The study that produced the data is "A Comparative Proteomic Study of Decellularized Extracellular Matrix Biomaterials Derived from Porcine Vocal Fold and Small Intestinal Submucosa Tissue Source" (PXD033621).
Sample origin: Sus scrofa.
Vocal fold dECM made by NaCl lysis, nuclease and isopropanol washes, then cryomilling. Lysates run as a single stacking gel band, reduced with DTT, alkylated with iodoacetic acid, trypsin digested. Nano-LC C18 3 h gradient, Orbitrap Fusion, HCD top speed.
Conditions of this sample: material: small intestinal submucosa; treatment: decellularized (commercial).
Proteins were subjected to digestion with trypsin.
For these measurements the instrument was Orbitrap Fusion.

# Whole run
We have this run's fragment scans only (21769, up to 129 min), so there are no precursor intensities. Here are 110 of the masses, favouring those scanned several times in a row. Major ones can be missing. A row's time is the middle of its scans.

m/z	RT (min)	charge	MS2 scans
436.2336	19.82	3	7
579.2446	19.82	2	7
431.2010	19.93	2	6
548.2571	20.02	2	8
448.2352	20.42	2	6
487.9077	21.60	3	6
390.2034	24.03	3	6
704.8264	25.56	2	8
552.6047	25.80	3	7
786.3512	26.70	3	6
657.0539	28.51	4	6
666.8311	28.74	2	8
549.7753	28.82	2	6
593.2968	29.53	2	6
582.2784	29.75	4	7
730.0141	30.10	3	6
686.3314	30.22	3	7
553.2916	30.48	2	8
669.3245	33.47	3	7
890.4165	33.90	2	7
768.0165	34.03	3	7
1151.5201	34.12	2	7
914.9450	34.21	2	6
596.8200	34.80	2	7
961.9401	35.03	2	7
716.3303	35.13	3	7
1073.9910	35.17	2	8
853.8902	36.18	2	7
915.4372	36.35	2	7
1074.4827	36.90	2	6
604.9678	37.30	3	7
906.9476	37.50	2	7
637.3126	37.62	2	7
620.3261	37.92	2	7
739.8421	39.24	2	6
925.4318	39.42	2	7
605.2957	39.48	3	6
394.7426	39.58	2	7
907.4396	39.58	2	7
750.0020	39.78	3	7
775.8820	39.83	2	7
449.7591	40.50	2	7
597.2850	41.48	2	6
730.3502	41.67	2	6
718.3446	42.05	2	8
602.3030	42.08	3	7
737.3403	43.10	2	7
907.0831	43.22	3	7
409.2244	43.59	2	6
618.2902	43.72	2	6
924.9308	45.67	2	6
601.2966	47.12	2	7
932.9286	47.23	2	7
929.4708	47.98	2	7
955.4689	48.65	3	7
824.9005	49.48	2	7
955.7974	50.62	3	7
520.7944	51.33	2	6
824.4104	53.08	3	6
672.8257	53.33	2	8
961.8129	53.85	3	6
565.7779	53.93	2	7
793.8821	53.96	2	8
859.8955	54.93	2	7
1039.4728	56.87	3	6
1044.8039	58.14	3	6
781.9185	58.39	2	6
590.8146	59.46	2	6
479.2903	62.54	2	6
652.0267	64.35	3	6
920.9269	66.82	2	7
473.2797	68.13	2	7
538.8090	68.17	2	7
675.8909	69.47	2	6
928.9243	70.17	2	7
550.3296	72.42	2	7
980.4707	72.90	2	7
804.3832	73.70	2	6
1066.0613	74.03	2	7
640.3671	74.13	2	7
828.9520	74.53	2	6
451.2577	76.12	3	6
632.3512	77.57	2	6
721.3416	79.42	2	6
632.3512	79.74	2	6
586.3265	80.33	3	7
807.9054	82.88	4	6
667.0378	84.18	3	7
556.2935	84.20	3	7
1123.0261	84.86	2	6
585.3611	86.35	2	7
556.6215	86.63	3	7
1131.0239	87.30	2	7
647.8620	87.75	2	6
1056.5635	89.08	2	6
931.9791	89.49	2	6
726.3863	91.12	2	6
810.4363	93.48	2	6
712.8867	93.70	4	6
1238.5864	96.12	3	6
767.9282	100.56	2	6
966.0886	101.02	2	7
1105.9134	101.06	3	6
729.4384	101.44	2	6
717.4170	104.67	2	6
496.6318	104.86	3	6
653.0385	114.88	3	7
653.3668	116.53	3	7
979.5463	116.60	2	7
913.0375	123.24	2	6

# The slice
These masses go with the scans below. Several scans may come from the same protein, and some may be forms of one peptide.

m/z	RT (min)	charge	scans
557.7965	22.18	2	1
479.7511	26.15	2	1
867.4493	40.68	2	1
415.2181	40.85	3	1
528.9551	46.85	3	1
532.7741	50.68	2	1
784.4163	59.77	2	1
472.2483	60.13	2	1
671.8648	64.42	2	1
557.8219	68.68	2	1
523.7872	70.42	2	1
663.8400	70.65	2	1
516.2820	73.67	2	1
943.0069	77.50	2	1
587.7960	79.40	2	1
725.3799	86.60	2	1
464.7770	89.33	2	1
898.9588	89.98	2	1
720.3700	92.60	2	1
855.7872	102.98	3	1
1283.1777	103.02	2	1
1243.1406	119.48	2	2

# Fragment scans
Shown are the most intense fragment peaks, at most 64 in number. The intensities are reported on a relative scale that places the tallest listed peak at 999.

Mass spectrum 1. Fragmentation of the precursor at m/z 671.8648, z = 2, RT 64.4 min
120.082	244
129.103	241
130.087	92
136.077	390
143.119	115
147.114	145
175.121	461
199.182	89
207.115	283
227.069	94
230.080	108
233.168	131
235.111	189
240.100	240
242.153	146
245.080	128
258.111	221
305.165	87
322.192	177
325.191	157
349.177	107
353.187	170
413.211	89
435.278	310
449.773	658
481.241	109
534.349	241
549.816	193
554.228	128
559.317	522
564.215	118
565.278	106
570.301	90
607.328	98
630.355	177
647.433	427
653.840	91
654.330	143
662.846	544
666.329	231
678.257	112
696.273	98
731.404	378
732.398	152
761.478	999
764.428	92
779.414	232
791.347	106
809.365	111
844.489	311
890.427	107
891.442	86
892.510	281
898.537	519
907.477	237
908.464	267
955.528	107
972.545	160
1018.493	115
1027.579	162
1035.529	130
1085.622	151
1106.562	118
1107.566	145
Suggested sequence: EQIQLTAPLSDK (0.99)
Protein: IF rod domain-containing protein (A0A8D1IC22)
Identified fragments: 129.103 [y1-H2O], 130.087 [y1-NH3], 147.114 [y1], 240.100 [b2-H2O], 258.111 [b2], 349.177 [y3], 353.187 [b3-H2O], 413.211 [int PLSD], 559.317 [y5], 630.355 [y6], 731.404 [y7], 844.489 [y8], 955.528 [y9-NH3], 972.545 [y9]

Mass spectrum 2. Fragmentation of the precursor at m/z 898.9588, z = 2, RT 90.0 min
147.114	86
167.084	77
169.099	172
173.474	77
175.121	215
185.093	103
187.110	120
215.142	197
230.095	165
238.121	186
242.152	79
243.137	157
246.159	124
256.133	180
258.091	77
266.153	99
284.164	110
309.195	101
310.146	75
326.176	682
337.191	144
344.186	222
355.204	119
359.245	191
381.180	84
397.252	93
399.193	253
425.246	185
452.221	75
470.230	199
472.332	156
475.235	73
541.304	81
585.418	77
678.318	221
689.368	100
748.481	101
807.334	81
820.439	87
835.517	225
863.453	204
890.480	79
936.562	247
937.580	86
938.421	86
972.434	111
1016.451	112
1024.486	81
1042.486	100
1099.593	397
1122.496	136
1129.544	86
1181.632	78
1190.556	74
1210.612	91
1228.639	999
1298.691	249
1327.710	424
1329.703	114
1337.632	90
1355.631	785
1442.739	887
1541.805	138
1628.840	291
Suggested sequence: APSVDVEM[Dioxidation]TSYLLLAR (0.90)
Protein: PZP alpha-2-macroglobulin like (PZP, A0A8D0PV72)
Identified fragments: 167.084 [int PS-H2O], 169.099 [b2], 175.121 [y1], 185.093 [int PS], 187.110 [int SV], 238.121 [b3-H2O], 246.159 [y2], 256.133 [b3], 266.153 [int PSV-H2O], 284.164 [int PSV], 337.191 [b4-H2O], 355.204 [b4], 359.245 [y3], 399.193 [int PSVD], 452.221 [b5-H2O], 470.230 [b5], 472.332 [y4], 585.418 [y5], 748.481 [y6], 835.517 [y7], 863.453 [y15++], 936.562 [y8], 1099.593 [y9], 1228.639 [y10], 1327.710 [y11], 1442.739 [y12], 1541.805 [y13], 1628.840 [y14]

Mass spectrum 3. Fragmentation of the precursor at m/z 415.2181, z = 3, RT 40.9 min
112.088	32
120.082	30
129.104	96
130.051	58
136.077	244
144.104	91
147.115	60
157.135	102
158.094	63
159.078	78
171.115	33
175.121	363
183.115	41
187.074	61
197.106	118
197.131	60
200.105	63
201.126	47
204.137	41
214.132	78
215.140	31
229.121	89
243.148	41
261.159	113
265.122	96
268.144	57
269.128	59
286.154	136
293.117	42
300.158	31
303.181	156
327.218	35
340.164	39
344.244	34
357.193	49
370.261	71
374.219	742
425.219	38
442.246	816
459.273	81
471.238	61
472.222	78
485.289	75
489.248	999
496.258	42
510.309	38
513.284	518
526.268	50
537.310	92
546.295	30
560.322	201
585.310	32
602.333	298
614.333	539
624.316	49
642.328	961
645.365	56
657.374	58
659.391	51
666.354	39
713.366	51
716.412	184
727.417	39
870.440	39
Suggested sequence: GRLDAELDAQR (0.99)
Protein: IF rod domain-containing protein (A0A8D1IC22)
Identified fragments: 112.088 [immonium R-NH3], 158.094 [y1-NH3], 159.078 [int DA-CO], 175.121 [y1], 187.074 [int DA], 197.106 [b2-NH3], 200.105 [int AQ], 201.126 [int LD-CO], 214.132 [b2], 229.121 [int LD], 286.154 [y2-NH3], 300.158 [int LDA], 303.181 [y2], 327.218 [b3], 357.193 [y3-NH3], 374.219 [y3], 425.219 [b4-NH3], 442.246 [b4], 471.238 [b9++], 472.222 [y4-NH3], 485.289 [a5], 489.248 [y4], 496.258 [b5-NH3], 513.284 [b5], 526.268 [b10-H2O++], 585.310 [y5-NH3], 602.333 [y5], 614.333 [a6], 624.316 [b6-H2O], 642.328 [b6], 713.366 [y6-H2O], 870.440 [b8]

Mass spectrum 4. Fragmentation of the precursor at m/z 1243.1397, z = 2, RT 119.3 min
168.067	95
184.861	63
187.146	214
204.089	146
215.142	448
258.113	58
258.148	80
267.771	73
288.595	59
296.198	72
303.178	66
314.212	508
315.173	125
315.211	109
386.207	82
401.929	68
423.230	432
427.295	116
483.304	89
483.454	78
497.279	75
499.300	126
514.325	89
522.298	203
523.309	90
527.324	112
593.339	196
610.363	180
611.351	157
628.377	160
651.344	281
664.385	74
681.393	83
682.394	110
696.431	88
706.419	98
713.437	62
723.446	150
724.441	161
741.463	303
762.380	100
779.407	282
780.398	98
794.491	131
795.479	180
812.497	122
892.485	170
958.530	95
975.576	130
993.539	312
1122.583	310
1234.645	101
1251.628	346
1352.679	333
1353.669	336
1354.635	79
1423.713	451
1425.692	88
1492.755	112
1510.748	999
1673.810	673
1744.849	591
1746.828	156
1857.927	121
Suggested sequence: TLVLSNLAYSATEETLQEVFEK (0.99)
Protein: Nucleolin (A0A480E602)
Identified fragments: 187.146 [a2], 215.142 [b2], 258.113 [int QE], 258.148 [y2-H2O], 296.198 [b3-H2O], 314.212 [b3], 315.173 [int LSN], 386.207 [int SNLA], 423.230 [y3], 427.295 [b4], 514.325 [b5], 522.298 [y4], 610.363 [b6-H2O], 611.351 [b6-NH3], 628.377 [b6], 651.344 [y5], 723.446 [b7-H2O], 724.441 [b7-NH3], 741.463 [b7], 762.380 [y6-NH3], 779.407 [y6], 794.491 [b8-H2O], 795.479 [b8-NH3], 812.497 [b8], 892.485 [y7], 958.530 [b9-NH3], 975.576 [b9], 993.539 [y8], 1122.583 [y9], 1234.645 [parent-NH3++], 1251.628 [y10], 1352.679 [y11], 1423.713 [y12], 1492.755 [b14], 1510.748 [y13], 1673.810 [y14], 1744.849 [y15], 1857.927 [y16]

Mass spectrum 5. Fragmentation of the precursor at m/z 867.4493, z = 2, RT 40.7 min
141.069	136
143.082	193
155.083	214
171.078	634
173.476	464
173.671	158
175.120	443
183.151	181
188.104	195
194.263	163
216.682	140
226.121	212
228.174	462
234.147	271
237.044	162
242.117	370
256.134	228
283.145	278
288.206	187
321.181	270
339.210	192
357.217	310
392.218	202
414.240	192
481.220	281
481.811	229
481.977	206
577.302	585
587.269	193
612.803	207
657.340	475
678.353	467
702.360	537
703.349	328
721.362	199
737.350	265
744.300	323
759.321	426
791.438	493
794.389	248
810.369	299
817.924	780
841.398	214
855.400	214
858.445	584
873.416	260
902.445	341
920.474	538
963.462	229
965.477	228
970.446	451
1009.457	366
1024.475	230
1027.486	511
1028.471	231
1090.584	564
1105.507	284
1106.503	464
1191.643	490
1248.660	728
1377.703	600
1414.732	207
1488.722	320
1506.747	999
Suggested sequence: VKEEGTGLELTGQASSK (0.99)
Protein: PZP alpha-2-macroglobulin like (PZP, A0A8D0PV72)
Identified fragments: 228.174 [b2], 234.147 [y2], 321.181 [y3], 339.210 [b3-H2O], 357.217 [b3], 392.218 [y4], 577.302 [y6], 678.353 [y7], 791.438 [y8], 817.924 [y16++], 858.445 [parent-H2O++], 920.474 [y9], 1090.584 [y11], 1191.643 [y12], 1248.660 [y13], 1377.703 [y14], 1488.722 [y15-H2O], 1506.747 [y15]

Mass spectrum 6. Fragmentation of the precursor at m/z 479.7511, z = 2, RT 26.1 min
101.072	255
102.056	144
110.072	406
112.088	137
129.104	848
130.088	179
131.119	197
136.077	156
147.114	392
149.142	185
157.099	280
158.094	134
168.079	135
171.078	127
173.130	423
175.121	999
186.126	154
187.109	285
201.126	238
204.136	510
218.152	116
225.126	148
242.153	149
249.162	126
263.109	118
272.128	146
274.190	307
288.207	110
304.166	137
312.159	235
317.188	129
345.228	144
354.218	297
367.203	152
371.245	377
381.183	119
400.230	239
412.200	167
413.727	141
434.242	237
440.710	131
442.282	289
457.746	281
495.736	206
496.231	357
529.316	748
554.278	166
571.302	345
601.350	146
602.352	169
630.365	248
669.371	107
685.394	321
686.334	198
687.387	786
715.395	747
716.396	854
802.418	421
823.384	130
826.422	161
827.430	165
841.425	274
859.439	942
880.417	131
Suggested sequence: VGN[Deamidated]GTSAPVR (0.99)
Protein: m7GpppX diphosphatase (DCPS, Q8MIZ3)
Identified fragments: 112.088 [immonium R-NH3], 129.104 [a2], 157.099 [b2], 158.094 [y1-NH3], 175.121 [y1], 272.128 [b3], 274.190 [y2], 354.218 [y3-NH3], 371.245 [y3], 442.282 [y4], 529.316 [y5], 630.365 [y6], 669.371 [y7-H2O], 687.387 [y7], 802.418 [y8], 841.425 [y9-H2O], 859.439 [y9]

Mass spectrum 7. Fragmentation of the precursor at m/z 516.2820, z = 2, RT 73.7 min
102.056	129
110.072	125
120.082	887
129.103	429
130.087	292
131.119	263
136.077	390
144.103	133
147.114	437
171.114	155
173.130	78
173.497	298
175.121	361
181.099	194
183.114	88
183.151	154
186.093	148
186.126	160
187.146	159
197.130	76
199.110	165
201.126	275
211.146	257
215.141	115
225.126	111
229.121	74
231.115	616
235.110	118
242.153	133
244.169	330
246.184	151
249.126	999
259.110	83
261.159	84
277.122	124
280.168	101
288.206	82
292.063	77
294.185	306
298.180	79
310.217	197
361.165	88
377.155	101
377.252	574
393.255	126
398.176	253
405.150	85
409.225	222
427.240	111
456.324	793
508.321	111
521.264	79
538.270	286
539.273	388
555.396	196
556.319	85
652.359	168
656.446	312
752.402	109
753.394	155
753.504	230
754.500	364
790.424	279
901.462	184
Suggested sequence: LQSFYVFK (0.98)
Protein: Beta-hexosaminidase (HEXB, D0G6X8)
Identified fragments: 120.082 [immonium F], 129.103 [y1-H2O], 130.087 [y1-NH3], 136.077 [immonium Y], 147.114 [y1], 225.126 [b2-NH3], 242.153 [b2], 294.185 [y2], 393.255 [y3], 398.176 [int SFY], 556.319 [y4], 790.424 [y6], 901.462 [y7-NH3]

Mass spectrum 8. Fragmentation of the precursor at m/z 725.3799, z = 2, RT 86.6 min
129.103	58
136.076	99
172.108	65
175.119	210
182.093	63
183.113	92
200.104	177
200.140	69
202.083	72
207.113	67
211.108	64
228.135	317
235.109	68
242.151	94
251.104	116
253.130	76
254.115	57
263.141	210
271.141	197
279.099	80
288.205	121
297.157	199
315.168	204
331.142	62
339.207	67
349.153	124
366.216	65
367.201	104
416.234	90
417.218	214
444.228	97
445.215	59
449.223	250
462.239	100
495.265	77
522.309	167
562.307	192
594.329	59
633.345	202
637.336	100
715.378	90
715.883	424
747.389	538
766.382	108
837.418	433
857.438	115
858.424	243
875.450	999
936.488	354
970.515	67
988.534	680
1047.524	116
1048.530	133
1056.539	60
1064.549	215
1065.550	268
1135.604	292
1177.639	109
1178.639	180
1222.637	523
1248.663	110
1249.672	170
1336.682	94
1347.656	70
Suggested sequence: INSFIQNAIC[Carboxymethyl]LR (0.99)
Protein: C-type lectin domain-containing protein (LOC110255185, I3LEF9)
Identified fragments: 175.119 [y1], 200.140 [a2], 202.083 [int NS], 207.113 [int SF-CO], 211.108 [b2-NH3], 228.135 [b2], 235.109 [int SF], 242.151 [int IQ], 288.205 [y2], 297.157 [b3-H2O], 315.168 [b3], 331.142 [int NSF-H2O], 349.153 [int NSF], 444.228 [b4-H2O], 445.215 [b4-NH3], 449.223 [y3], 462.239 [b4], 562.307 [y4], 633.345 [y5], 747.389 [y6], 858.424 [y7-NH3], 875.450 [y7], 988.534 [y8], 1135.604 [y9], 1222.637 [y10], 1336.682 [y11]

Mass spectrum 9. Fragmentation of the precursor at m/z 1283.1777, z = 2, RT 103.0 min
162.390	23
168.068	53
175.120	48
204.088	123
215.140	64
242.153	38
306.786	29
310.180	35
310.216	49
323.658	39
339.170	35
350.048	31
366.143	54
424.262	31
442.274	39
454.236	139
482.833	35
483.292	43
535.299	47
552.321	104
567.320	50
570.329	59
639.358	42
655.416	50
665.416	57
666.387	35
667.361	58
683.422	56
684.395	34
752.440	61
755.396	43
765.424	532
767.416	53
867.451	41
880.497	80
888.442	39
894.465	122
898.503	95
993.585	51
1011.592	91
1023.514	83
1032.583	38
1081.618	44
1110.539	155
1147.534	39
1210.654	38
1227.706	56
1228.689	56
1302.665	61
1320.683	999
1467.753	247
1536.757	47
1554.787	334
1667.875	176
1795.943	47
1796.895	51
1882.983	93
Suggested sequence: LTLQGGLSQLSFPLSEEPTLGSYK (0.99)
Protein: PZP alpha-2-macroglobulin like (PZP, A0A8D0PV72)
Identified fragments: 215.140 [b2], 242.153 [int LQ], 310.180 [y2], 310.216 [b3-H2O], 442.274 [int LSQL], 454.236 [y4], 552.321 [b6-H2O], 567.320 [y5], 570.329 [b6], 665.416 [b7-H2O], 666.387 [b7-NH3], 683.422 [b7], 752.440 [b8-H2O], 765.424 [y7], 880.497 [b9-H2O], 894.465 [y8], 898.503 [b9], 993.585 [b10-H2O], 1011.592 [b10], 1023.514 [y9], 1110.539 [y10], 1227.706 [b12-H2O], 1228.689 [b12-NH3], 1302.665 [y12-H2O], 1320.683 [y12], 1467.753 [y13], 1536.757 [y14-H2O], 1554.787 [y14], 1667.875 [y15], 1795.943 [y16], 1882.983 [y17]

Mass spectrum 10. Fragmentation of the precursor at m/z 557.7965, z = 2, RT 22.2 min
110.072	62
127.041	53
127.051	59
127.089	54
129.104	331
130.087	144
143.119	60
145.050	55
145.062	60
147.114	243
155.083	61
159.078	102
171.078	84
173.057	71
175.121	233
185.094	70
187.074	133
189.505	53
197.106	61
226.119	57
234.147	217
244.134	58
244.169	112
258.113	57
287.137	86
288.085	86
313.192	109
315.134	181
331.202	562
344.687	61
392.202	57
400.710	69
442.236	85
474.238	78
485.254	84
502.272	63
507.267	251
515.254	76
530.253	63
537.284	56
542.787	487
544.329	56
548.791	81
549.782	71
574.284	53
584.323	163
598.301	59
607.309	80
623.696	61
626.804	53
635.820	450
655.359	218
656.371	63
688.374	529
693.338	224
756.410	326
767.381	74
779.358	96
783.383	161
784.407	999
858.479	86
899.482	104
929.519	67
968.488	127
Suggested sequence: RDNVVAEPSK (0.99)
Protein: IF rod domain-containing protein (A0A8D1IC22)
Identified fragments: 129.104 [y1-H2O], 130.087 [y1-NH3], 147.114 [y1], 234.147 [y2], 313.192 [y3-H2O], 331.202 [y3], 442.236 [y4-H2O], 485.254 [b4], 548.791 [parent-H2O++], 584.323 [b5], 655.359 [b6], 756.410 [a7], 767.381 [b7-NH3], 784.407 [b7], 968.488 [b9]

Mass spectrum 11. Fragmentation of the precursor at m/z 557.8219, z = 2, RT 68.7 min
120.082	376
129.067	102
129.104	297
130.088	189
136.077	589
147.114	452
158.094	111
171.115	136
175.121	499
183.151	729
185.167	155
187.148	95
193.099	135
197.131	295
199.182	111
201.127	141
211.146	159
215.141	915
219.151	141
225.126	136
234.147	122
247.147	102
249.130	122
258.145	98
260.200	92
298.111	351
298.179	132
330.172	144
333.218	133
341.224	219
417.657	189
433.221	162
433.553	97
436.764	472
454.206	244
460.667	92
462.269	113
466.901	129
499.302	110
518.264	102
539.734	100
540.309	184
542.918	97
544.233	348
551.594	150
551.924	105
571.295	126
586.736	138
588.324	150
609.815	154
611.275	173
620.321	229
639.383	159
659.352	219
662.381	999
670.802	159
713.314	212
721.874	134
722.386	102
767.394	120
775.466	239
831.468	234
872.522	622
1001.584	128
Suggested sequence: EIPISLEVSK (0.99)
Protein: IF rod domain-containing protein (A0A8D1IC22)
Identified fragments: 129.104 [y1-H2O], 130.088 [y1-NH3], 147.114 [y1], 215.141 [a2], 225.126 [b2-H2O], 234.147 [y2], 298.179 [int PIS], 330.172 [int SLE], 333.218 [y3], 436.764 [y8++], 540.309 [b5], 639.383 [int PISLEV], 662.381 [y6], 775.466 [y7], 872.522 [y8]

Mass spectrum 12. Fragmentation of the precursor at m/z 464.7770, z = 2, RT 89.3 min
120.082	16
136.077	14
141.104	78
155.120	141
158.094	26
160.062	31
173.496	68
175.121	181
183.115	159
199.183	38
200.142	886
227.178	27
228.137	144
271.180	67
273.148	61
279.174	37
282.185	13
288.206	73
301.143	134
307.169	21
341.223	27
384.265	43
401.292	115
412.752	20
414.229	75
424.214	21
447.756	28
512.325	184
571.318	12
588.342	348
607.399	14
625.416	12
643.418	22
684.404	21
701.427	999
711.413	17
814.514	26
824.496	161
Suggested sequence: unknown

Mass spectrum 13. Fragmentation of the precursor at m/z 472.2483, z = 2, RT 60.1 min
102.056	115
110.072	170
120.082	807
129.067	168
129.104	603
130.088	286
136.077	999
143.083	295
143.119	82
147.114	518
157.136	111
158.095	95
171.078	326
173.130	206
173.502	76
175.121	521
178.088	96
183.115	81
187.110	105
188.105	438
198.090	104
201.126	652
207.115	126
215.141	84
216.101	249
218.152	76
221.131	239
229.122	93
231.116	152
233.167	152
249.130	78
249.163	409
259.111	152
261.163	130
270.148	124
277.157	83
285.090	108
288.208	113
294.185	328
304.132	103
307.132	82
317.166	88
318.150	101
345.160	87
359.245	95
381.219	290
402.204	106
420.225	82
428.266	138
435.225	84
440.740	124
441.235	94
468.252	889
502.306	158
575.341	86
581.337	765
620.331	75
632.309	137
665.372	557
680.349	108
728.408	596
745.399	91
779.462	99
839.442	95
Suggested sequence: NTFISSFK (0.99)
Protein: Plastin 1 (PLS1, A0A8D1XIS4)
Identified fragments: 120.082 [immonium F], 129.104 [y1-H2O], 130.088 [y1-NH3], 147.114 [y1], 188.105 [a2], 198.090 [b2-H2O], 216.101 [b2], 277.157 [y2-NH3], 294.185 [y2], 345.160 [b3-H2O], 381.219 [y3], 468.252 [y4], 581.337 [y5], 632.309 [b6-H2O], 728.408 [y6]

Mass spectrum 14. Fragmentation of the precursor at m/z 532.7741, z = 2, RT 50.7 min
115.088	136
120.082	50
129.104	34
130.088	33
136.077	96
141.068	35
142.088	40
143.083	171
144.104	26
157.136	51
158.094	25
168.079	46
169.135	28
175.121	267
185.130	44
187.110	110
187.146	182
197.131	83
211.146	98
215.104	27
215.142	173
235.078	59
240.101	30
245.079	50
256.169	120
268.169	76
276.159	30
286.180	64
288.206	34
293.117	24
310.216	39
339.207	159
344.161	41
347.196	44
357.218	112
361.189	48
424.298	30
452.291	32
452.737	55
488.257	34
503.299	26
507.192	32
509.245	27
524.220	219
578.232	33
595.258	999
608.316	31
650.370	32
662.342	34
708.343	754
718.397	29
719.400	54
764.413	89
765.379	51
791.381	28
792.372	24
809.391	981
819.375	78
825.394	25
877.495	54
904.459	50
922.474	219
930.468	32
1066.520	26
Suggested sequence: AALTLAM[Dioxidation]ADR (0.90)
Protein: IF rod domain-containing protein (A0A8D1IC22)
Identified fragments: 115.088 [a2], 143.083 [b2], 157.136 [int AL-CO], 158.094 [y1-NH3], 175.121 [y1], 185.130 [int AL], 187.146 [int LT-CO], 197.131 [int LT-H2O], 215.142 [int LT], 235.078 [int AM[Dioxidation]], 256.169 [b3], 268.169 [int ALT-H2O], 286.180 [int ALT], 339.207 [b4-H2O], 344.161 [y3-NH3], 357.218 [b4], 361.189 [y3], 452.291 [b5-H2O], 452.737 [y8-H2O++], 488.257 [y9-H2O++], 507.192 [y4-NH3], 524.220 [y4], 578.232 [y5-NH3], 595.258 [y5], 708.343 [y6], 791.381 [y7-H2O], 792.372 [y7-NH3], 809.391 [y7], 904.459 [y8-H2O], 922.474 [y8]

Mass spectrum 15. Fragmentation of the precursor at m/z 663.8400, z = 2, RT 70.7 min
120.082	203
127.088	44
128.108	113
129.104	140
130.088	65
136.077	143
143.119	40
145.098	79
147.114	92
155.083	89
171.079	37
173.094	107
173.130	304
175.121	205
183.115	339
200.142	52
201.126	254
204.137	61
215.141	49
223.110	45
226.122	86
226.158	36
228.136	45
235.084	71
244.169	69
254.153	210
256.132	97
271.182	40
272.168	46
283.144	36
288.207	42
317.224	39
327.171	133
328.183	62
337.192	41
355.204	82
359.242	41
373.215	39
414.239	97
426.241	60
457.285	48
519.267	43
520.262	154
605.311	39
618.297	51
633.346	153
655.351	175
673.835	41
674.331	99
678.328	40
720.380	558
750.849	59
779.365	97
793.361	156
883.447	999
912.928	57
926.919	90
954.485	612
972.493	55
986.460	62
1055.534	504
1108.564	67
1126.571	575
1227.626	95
Suggested sequence: VTATAYSLC[Carboxymethyl]ALR (0.99)
Protein: PZP alpha-2-macroglobulin like (PZP, A0A8D0PV72)
Identified fragments: 136.077 [immonium Y], 145.098 [int TA-CO], 155.083 [int TA-H2O], 173.094 [int TA], 173.130 [a2], 175.121 [y1], 183.115 [b2-H2O], 201.126 [b2], 244.169 [a3], 254.153 [b3-H2O], 271.182 [y2-NH3], 272.168 [b3], 288.207 [y2], 355.204 [b4-H2O], 359.242 [y3], 373.215 [b4], 426.241 [b5-H2O], 519.267 [y9-H2O++], 520.262 [y4], 605.311 [y11-H2O++], 633.346 [y5], 720.380 [y6], 883.447 [y7], 954.485 [y8], 1055.534 [y9], 1108.564 [y10-H2O], 1126.571 [y10], 1227.626 [y11]

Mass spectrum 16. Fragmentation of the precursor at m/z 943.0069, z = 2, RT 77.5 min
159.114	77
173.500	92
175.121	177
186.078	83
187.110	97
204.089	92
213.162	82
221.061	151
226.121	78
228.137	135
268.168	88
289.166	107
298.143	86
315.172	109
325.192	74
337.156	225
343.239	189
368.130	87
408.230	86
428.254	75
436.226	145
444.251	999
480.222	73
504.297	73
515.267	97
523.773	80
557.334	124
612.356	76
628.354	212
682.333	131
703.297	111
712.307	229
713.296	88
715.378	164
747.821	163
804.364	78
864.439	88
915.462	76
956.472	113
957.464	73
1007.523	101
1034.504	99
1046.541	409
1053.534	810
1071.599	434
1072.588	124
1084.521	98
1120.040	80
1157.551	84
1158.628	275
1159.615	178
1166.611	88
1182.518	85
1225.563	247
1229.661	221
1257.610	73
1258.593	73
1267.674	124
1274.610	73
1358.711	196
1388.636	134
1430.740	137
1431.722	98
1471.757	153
Suggested sequence: VSVQLEASPAFQAIPAEK (0.99)
Protein: a variant or close relative of PZP alpha-2-macroglobulin like (PZP, A0A8D0PV72)
Identified fragments: 159.114 [a2], 187.110 [b2], 268.168 [b3-H2O], 298.143 [int PAE], 315.172 [int SVQ], 428.254 [int SVQL], 444.251 [y4], 515.267 [int PAFQA], 557.334 [y5], 628.354 [int PAFQAI], 1071.599 [y10], 1158.628 [y11], 1229.661 [y12], 1358.711 [y13]

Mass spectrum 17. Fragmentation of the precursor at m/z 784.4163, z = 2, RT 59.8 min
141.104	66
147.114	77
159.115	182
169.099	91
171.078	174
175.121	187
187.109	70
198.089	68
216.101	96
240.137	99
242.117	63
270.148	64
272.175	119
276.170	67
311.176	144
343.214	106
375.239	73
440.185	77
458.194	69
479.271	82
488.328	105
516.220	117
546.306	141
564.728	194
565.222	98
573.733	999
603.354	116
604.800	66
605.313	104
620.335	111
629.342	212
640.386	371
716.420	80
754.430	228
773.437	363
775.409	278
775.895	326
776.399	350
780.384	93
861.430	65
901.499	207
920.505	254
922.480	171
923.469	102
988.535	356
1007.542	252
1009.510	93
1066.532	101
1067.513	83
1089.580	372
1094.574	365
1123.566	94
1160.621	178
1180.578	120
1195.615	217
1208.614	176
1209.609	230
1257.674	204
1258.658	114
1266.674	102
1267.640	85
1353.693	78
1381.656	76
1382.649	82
Suggested sequence: [Gln->pyro-Glu]-QKAPATSFNPSLAPR (0.99)
Protein: IF rod domain-containing protein (A0A8D1IC22)
Identified fragments: 175.121 [y1], 240.137 [b2], 270.148 [int PAT], 272.175 [y2], 311.176 [b3], 343.214 [y3], 479.271 [b5], 620.335 [y12-H2O++], 629.342 [y12++], 640.386 [y6], 754.430 [y7], 901.499 [y8], 988.535 [y9], 1089.580 [y10], 1160.621 [y11], 1208.614 [b12-NH3], 1209.609 [b12-NH3 iso1], 1257.674 [y12]

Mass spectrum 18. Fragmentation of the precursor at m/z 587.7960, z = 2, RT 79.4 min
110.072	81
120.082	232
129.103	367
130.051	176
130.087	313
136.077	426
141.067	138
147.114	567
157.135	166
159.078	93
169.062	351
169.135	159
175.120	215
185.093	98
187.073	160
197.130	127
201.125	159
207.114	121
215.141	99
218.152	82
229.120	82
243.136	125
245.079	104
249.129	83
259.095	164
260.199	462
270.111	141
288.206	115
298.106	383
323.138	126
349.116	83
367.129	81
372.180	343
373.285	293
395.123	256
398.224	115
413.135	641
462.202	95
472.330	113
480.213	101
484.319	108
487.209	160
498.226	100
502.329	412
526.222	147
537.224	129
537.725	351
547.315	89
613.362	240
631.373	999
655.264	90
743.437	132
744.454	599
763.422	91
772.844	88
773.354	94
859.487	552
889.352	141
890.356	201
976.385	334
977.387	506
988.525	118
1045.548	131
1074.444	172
Suggested sequence: EGEDLEELLK (0.99)
Protein: Plastin 1 (PLS1, A0A8D1XIS4)
Identified fragments: 129.103 [y1-H2O], 130.087 [y1-NH3], 147.114 [y1], 159.078 [a2], 169.062 [b2-H2O], 187.073 [b2], 201.125 [int DL-CO], 215.141 [int LE-CO], 229.120 [int DL], 243.136 [int LE], 245.079 [int ED], 259.095 [int EE], 260.199 [y2], 298.106 [b3-H2O], 372.180 [int LEE], 373.285 [y3], 413.135 [b4-H2O], 484.319 [y4-H2O], 487.209 [int EDLE], 502.329 [y4], 526.222 [b5-H2O], 613.362 [y5-H2O], 631.373 [y5], 655.264 [b6-H2O], 744.454 [y6], 859.487 [y7], 988.525 [y8], 1045.548 [y9]

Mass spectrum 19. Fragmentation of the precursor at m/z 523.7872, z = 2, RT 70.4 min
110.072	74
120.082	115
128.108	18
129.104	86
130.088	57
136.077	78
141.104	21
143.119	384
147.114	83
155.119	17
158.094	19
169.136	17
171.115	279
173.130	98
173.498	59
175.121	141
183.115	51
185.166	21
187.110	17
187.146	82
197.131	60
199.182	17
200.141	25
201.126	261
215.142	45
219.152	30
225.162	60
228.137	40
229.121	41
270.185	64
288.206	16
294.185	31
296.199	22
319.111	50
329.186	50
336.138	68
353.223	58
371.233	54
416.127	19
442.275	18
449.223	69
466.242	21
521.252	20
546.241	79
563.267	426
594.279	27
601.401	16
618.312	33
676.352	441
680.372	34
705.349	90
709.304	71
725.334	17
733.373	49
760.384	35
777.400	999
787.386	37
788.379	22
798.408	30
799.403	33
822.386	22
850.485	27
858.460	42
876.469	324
Suggested sequence: GLVTINIC[Carboxymethyl]R (0.99)
Protein: PZP alpha-2-macroglobulin like (PZP, A0A8D0PV72)
Identified fragments: 143.119 [a2], 158.094 [y1-NH3], 171.115 [b2], 173.130 [int VT-CO], 175.121 [y1], 183.115 [int VT-H2O], 187.146 [int TI-CO], 197.131 [int TI-H2O], 200.141 [int IN-CO], 201.126 [int VT], 215.142 [int TI], 228.137 [int IN], 270.185 [b3], 319.111 [y2-NH3], 329.186 [int TIN], 336.138 [y2], 353.223 [b4-H2O], 371.233 [b4], 449.223 [y3], 546.241 [y4-NH3], 563.267 [y4], 676.352 [y5], 777.400 [y6], 858.460 [y7-H2O], 876.469 [y7]

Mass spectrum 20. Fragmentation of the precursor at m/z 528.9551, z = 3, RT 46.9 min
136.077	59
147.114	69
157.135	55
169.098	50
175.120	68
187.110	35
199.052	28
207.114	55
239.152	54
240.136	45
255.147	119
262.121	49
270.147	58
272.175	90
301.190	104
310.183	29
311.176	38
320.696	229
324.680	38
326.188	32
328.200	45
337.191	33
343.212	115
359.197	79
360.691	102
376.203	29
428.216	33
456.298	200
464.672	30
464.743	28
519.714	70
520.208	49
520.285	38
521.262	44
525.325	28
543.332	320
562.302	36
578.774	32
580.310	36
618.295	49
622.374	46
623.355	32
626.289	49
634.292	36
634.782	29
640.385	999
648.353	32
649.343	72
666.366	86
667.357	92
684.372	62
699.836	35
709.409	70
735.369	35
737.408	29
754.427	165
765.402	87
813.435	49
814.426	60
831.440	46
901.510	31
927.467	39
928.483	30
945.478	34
Against scan 17, this peptide measures about 17.03 Da heavier. The peaks in common include that scan's y1, y2, y3, y6, y7 and y8. Moved by the same mass: that scan's b3 to 328.200.
Suggested sequence: QKAPATSFNPSLAPR (0.99)
Protein: IF rod domain-containing protein (A0A8D1IC22)
Identified fragments: 169.098 [int AP], 175.120 [y1], 239.152 [b2-H2O], 240.136 [b2-NH3], 255.147 [y2-NH3], 262.121 [int FN], 270.147 [int PAT], 272.175 [y2], 311.176 [b3-NH3], 320.696 [y6++], 326.188 [y3-NH3], 328.200 [b3], 343.212 [y3], 456.298 [y4], 525.325 [y5-H2O], 543.332 [y5], 580.310 [b6-NH3], 618.295 [int PATSFN], 622.374 [y6-H2O], 623.355 [y6-NH3], 640.385 [y6], 648.353 [b13-H2O++], 666.366 [b7-H2O], 667.357 [b7-NH3], 684.372 [b7], 737.408 [y7-NH3], 754.427 [y7], 813.435 [b8-H2O], 814.426 [b8-NH3], 831.440 [b8], 901.510 [y8], 927.467 [b9-H2O], 945.478 [b9]

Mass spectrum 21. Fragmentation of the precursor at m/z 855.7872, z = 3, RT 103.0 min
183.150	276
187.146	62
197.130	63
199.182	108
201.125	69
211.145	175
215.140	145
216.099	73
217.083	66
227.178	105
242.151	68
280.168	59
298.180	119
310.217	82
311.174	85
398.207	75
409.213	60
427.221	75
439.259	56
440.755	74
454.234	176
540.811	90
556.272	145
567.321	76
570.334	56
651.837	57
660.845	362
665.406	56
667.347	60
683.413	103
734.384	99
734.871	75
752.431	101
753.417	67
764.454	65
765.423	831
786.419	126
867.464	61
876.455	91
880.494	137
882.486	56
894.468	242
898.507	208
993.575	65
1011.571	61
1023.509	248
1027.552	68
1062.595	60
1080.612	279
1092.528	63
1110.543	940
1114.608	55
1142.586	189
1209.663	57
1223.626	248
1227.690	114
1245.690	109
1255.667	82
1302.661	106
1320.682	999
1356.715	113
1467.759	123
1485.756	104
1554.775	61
The same neutral mass as scan 9, in a different charge state and at about the same time. Recurring here: scan 9's y5, y7, y8, y9, y10, y12, y13 and y14.
Suggested sequence: LTLQGGLSQLSFPLSEEPTLGSYK (0.99)
Protein: PZP alpha-2-macroglobulin like (PZP, A0A8D0PV72)
Identified fragments: 183.150 [int PL-CO], 187.146 [a2], 197.130 [b2-H2O], 201.125 [int LS], 211.145 [int PL], 215.140 [b2], 216.099 [int SQ], 217.083 [int SE], 242.151 [int LQ], 280.168 [int PLS-H2O], 298.180 [int PLS], 310.217 [b3-H2O], 427.221 [int PLSE], 439.259 [b4-NH3], 454.234 [y4], 567.321 [y5], 570.334 [b6], 651.837 [y12-H2O++], 660.845 [y12++], 665.406 [b7-H2O], 683.413 [b7], 734.384 [y13++], 752.431 [b8-H2O], 753.417 [b8-NH3], 765.423 [y7], 876.455 [y8-H2O], 880.494 [b9-H2O], 894.468 [y8], 898.507 [b9], 993.575 [b10-H2O], 1023.509 [y9], 1080.612 [b11-H2O], 1092.528 [y10-H2O], 1110.543 [y10], 1223.626 [y11], 1227.690 [b12-H2O], 1245.690 [b12], 1302.661 [y12-H2O], 1320.682 [y12], 1467.759 [y13], 1554.775 [y14]
Apparently also in the isolation window: LLETIDQLYLEYAK, charge 2, m/z 856.46; its peaks: 227.178 [b2], 1027.552 [y8], 1142.586 [y9], 1255.667 [y10], 1356.715 [y11], 1485.756 [y12]

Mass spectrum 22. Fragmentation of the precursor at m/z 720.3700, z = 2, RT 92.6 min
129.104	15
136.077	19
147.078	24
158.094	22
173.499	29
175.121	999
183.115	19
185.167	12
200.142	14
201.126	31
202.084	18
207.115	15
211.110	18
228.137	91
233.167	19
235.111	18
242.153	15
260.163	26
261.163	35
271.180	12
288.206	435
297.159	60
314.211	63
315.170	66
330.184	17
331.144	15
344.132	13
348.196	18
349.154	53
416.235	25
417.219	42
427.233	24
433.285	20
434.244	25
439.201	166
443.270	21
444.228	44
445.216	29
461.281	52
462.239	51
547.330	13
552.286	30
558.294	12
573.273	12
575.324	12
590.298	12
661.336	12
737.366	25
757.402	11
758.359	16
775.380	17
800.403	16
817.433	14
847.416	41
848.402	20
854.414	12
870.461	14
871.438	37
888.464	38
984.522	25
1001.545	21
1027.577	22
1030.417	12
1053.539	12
Relative to scan 8, this peptide measures about 10.02 Da lighter. Recurring here: scan 8's b2, b3, b4, y1 and y2. Moved by the same mass: that scan's y3 to 439.201, y4 to 552.286, y6 to 737.366.
Suggested sequence: INSFIQNAIC[Trioxidation]LR (0.90)
Protein: C-type lectin domain-containing protein (LOC110255185, I3LEF9)
Identified fragments: 158.094 [y1-NH3], 175.121 [y1], 200.142 [a2], 202.084 [int NS], 207.115 [int SF-CO], 211.110 [b2-NH3], 228.137 [b2], 233.167 [int FI-CO], 235.111 [int SF], 242.153 [int IQ], 261.163 [int FI], 271.180 [y2-NH3], 288.206 [y2], 297.159 [b3-H2O], 315.170 [b3], 330.184 [int SFI-H2O], 331.144 [int NSF-H2O], 348.196 [int SFI], 349.154 [int NSF], 427.233 [int IQNA], 434.244 [a4], 439.201 [y3], 444.228 [b4-H2O], 445.216 [b4-NH3], 462.239 [b4], 547.330 [a5], 552.286 [y4], 558.294 [b5-NH3], 575.324 [b5], 737.366 [y6], 800.403 [b7-NH3], 817.433 [b7], 848.402 [y7-NH3], 870.461 [b8-H2O], 871.438 [b8-NH3], 888.464 [b8], 984.522 [b9-NH3], 1001.545 [b9]

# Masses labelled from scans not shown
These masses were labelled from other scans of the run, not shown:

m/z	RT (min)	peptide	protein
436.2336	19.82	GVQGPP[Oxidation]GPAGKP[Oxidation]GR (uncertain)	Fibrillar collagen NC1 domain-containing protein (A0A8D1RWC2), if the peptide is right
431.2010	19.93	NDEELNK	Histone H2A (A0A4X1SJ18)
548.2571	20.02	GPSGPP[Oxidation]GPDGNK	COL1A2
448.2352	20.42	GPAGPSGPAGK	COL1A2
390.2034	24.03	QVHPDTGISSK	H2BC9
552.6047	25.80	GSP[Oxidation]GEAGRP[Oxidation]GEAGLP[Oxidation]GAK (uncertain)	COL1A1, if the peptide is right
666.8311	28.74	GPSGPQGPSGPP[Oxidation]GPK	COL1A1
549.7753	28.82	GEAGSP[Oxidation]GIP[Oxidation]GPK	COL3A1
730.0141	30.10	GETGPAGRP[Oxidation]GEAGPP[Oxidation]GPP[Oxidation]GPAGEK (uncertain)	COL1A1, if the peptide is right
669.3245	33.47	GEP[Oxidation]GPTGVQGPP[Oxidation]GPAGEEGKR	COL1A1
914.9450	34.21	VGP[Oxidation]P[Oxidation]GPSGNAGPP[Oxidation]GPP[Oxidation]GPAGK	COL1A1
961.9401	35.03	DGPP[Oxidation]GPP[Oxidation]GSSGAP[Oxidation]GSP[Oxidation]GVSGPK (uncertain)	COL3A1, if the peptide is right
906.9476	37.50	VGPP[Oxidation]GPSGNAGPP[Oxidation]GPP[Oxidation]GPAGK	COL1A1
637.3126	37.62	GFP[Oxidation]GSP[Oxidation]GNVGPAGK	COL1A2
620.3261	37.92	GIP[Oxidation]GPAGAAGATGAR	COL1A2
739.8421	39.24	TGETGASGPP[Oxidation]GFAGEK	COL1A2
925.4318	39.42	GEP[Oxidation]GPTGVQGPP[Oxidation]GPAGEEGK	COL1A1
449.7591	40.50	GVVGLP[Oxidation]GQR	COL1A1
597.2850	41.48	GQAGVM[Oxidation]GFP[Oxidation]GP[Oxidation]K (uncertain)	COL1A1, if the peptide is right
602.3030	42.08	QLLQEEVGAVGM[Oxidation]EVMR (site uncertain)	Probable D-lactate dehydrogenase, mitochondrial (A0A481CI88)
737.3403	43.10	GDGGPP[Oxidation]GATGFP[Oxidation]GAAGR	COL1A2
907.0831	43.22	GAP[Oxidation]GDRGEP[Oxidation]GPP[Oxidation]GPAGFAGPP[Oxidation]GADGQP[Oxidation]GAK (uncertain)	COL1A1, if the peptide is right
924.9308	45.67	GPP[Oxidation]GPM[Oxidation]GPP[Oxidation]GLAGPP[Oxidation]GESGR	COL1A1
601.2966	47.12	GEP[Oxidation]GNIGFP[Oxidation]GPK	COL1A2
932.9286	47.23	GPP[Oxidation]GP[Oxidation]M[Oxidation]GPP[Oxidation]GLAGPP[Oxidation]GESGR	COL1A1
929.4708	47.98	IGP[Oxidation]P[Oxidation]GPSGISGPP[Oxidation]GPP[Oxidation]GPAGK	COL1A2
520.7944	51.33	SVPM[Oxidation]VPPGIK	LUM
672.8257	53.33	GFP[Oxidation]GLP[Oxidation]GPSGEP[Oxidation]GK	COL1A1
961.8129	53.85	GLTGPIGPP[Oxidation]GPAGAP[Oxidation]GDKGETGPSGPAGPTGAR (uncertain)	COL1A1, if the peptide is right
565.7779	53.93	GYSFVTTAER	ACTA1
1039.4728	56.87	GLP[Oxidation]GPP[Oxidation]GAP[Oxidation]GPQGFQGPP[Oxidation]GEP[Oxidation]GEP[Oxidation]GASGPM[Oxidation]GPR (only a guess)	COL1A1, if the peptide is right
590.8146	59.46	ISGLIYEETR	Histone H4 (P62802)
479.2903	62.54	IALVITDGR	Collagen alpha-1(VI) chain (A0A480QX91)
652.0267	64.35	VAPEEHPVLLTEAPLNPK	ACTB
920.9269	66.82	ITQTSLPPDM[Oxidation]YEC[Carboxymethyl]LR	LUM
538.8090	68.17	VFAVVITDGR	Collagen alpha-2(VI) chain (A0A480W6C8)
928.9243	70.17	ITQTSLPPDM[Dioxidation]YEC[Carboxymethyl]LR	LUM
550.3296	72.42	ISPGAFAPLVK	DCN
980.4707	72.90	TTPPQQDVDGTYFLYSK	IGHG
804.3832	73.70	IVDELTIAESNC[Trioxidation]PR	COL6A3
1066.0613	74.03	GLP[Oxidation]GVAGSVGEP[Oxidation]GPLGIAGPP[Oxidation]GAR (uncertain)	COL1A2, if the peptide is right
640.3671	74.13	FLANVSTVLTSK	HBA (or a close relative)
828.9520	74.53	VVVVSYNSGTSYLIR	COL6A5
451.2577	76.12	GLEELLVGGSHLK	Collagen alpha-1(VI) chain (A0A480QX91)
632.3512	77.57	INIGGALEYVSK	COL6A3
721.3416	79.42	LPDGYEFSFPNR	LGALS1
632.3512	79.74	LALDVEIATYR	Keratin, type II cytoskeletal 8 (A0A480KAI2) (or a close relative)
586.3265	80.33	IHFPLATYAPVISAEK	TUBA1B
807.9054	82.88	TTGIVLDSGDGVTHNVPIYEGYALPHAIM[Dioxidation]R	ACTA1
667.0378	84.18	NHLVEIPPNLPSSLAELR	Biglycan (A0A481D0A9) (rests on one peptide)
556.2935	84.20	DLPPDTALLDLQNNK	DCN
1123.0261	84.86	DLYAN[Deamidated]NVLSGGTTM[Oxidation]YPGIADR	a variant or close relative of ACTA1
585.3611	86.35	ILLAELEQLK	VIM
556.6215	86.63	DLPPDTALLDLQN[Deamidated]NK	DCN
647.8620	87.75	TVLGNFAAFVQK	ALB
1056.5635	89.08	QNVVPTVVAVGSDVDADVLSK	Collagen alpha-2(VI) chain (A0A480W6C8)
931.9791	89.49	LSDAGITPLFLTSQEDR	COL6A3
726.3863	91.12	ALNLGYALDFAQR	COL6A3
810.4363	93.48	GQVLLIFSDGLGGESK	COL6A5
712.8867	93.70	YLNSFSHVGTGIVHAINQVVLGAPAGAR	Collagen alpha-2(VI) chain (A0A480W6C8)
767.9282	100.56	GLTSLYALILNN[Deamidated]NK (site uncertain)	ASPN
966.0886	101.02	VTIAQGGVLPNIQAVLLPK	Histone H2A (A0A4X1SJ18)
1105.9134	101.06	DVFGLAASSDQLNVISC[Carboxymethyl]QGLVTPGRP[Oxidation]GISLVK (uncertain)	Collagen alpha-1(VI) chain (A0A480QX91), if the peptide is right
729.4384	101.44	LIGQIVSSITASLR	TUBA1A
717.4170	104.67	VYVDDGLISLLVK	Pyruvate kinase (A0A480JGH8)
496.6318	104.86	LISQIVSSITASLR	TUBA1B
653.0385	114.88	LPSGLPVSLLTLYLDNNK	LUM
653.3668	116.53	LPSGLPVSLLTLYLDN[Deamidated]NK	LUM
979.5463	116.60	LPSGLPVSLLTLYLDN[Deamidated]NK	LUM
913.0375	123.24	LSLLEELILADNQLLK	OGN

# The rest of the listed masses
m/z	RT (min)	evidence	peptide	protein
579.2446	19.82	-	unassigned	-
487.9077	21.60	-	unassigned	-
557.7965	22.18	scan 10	RDNVVAEPSK	IF rod domain-containing protein (A0A8D1IC22)
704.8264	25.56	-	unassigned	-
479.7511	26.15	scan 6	VGN[Deamidated]GTSAPVR	DCPS
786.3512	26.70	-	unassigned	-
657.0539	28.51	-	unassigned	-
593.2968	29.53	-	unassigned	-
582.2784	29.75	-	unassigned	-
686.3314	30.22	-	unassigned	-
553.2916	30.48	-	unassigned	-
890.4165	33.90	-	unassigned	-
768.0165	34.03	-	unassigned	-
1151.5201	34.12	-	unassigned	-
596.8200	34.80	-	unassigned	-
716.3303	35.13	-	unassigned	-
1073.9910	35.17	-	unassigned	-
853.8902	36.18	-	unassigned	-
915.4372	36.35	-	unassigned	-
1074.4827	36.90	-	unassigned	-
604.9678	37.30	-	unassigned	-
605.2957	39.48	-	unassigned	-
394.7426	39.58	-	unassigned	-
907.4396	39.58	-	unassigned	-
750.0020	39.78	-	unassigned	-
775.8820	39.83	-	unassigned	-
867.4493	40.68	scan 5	VKEEGTGLELTGQASSK	PZP
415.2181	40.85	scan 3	GRLDAELDAQR	IF rod domain-containing protein (A0A8D1IC22)
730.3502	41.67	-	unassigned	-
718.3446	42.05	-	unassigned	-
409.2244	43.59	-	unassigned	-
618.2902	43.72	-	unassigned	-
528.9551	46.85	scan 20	QKAPATSFNPSLAPR	IF rod domain-containing protein (A0A8D1IC22)
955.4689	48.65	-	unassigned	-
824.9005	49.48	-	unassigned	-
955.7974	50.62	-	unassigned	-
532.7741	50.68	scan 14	AALTLAM[Dioxidation]ADR	IF rod domain-containing protein (A0A8D1IC22)
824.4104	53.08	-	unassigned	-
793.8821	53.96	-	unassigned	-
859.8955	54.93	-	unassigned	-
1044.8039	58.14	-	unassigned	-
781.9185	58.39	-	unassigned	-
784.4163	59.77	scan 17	[Gln->pyro-Glu]-QKAPATSFNPSLAPR	IF rod domain-containing protein (A0A8D1IC22)
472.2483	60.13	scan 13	NTFISSFK	PLS1
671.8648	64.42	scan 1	EQIQLTAPLSDK	IF rod domain-containing protein (A0A8D1IC22)
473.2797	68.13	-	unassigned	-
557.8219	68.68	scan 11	EIPISLEVSK	IF rod domain-containing protein (A0A8D1IC22)
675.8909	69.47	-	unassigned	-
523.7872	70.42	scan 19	GLVTINIC[Carboxymethyl]R	PZP
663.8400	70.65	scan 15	VTATAYSLC[Carboxymethyl]ALR	PZP
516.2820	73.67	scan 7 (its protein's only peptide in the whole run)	LQSFYVFK	HEXB (rests on one peptide)
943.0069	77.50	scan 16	VSVQLEASPAFQAIPAEK	a variant or close relative of PZP
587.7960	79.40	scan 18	EGEDLEELLK	PLS1
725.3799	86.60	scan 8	INSFIQNAIC[Carboxymethyl]LR	C-type lectin domain-containing protein (I3LEF9)
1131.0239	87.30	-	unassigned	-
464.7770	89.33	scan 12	unassigned	-
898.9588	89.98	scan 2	APSVDVEM[Dioxidation]TSYLLLAR	PZP
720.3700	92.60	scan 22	INSFIQNAIC[Trioxidation]LR	C-type lectin domain-containing protein (I3LEF9)
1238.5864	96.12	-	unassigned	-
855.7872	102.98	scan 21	LTLQGGLSQLSFPLSEEPTLGSYK	PZP
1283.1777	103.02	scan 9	LTLQGGLSQLSFPLSEEPTLGSYK	PZP
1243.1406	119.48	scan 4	TLVLSNLAYSATEETLQEVFEK	Nucleolin (A0A480E602)

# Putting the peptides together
- Scans 1, 3, 10, 11, 14, 17 and 20: 6 peptides of IF rod domain-containing protein (A0A8D1IC22). These scans cover residues 107-117, 281-290, 361-375, 465-474, 565-574 and 1266-1277 of its 1561 residues.
- Scans 2, 5, 9, 15, 16, 19 and 21: 6 peptides of PZP alpha-2-macroglobulin like (PZP, A0A8D0PV72) or of its close relatives.
- Scans 13 and 18: 2 peptides of Plastin 1 (PLS1, A0A8D1XIS4). These scans cover residues 256-265 and 544-551 of its 637 residues.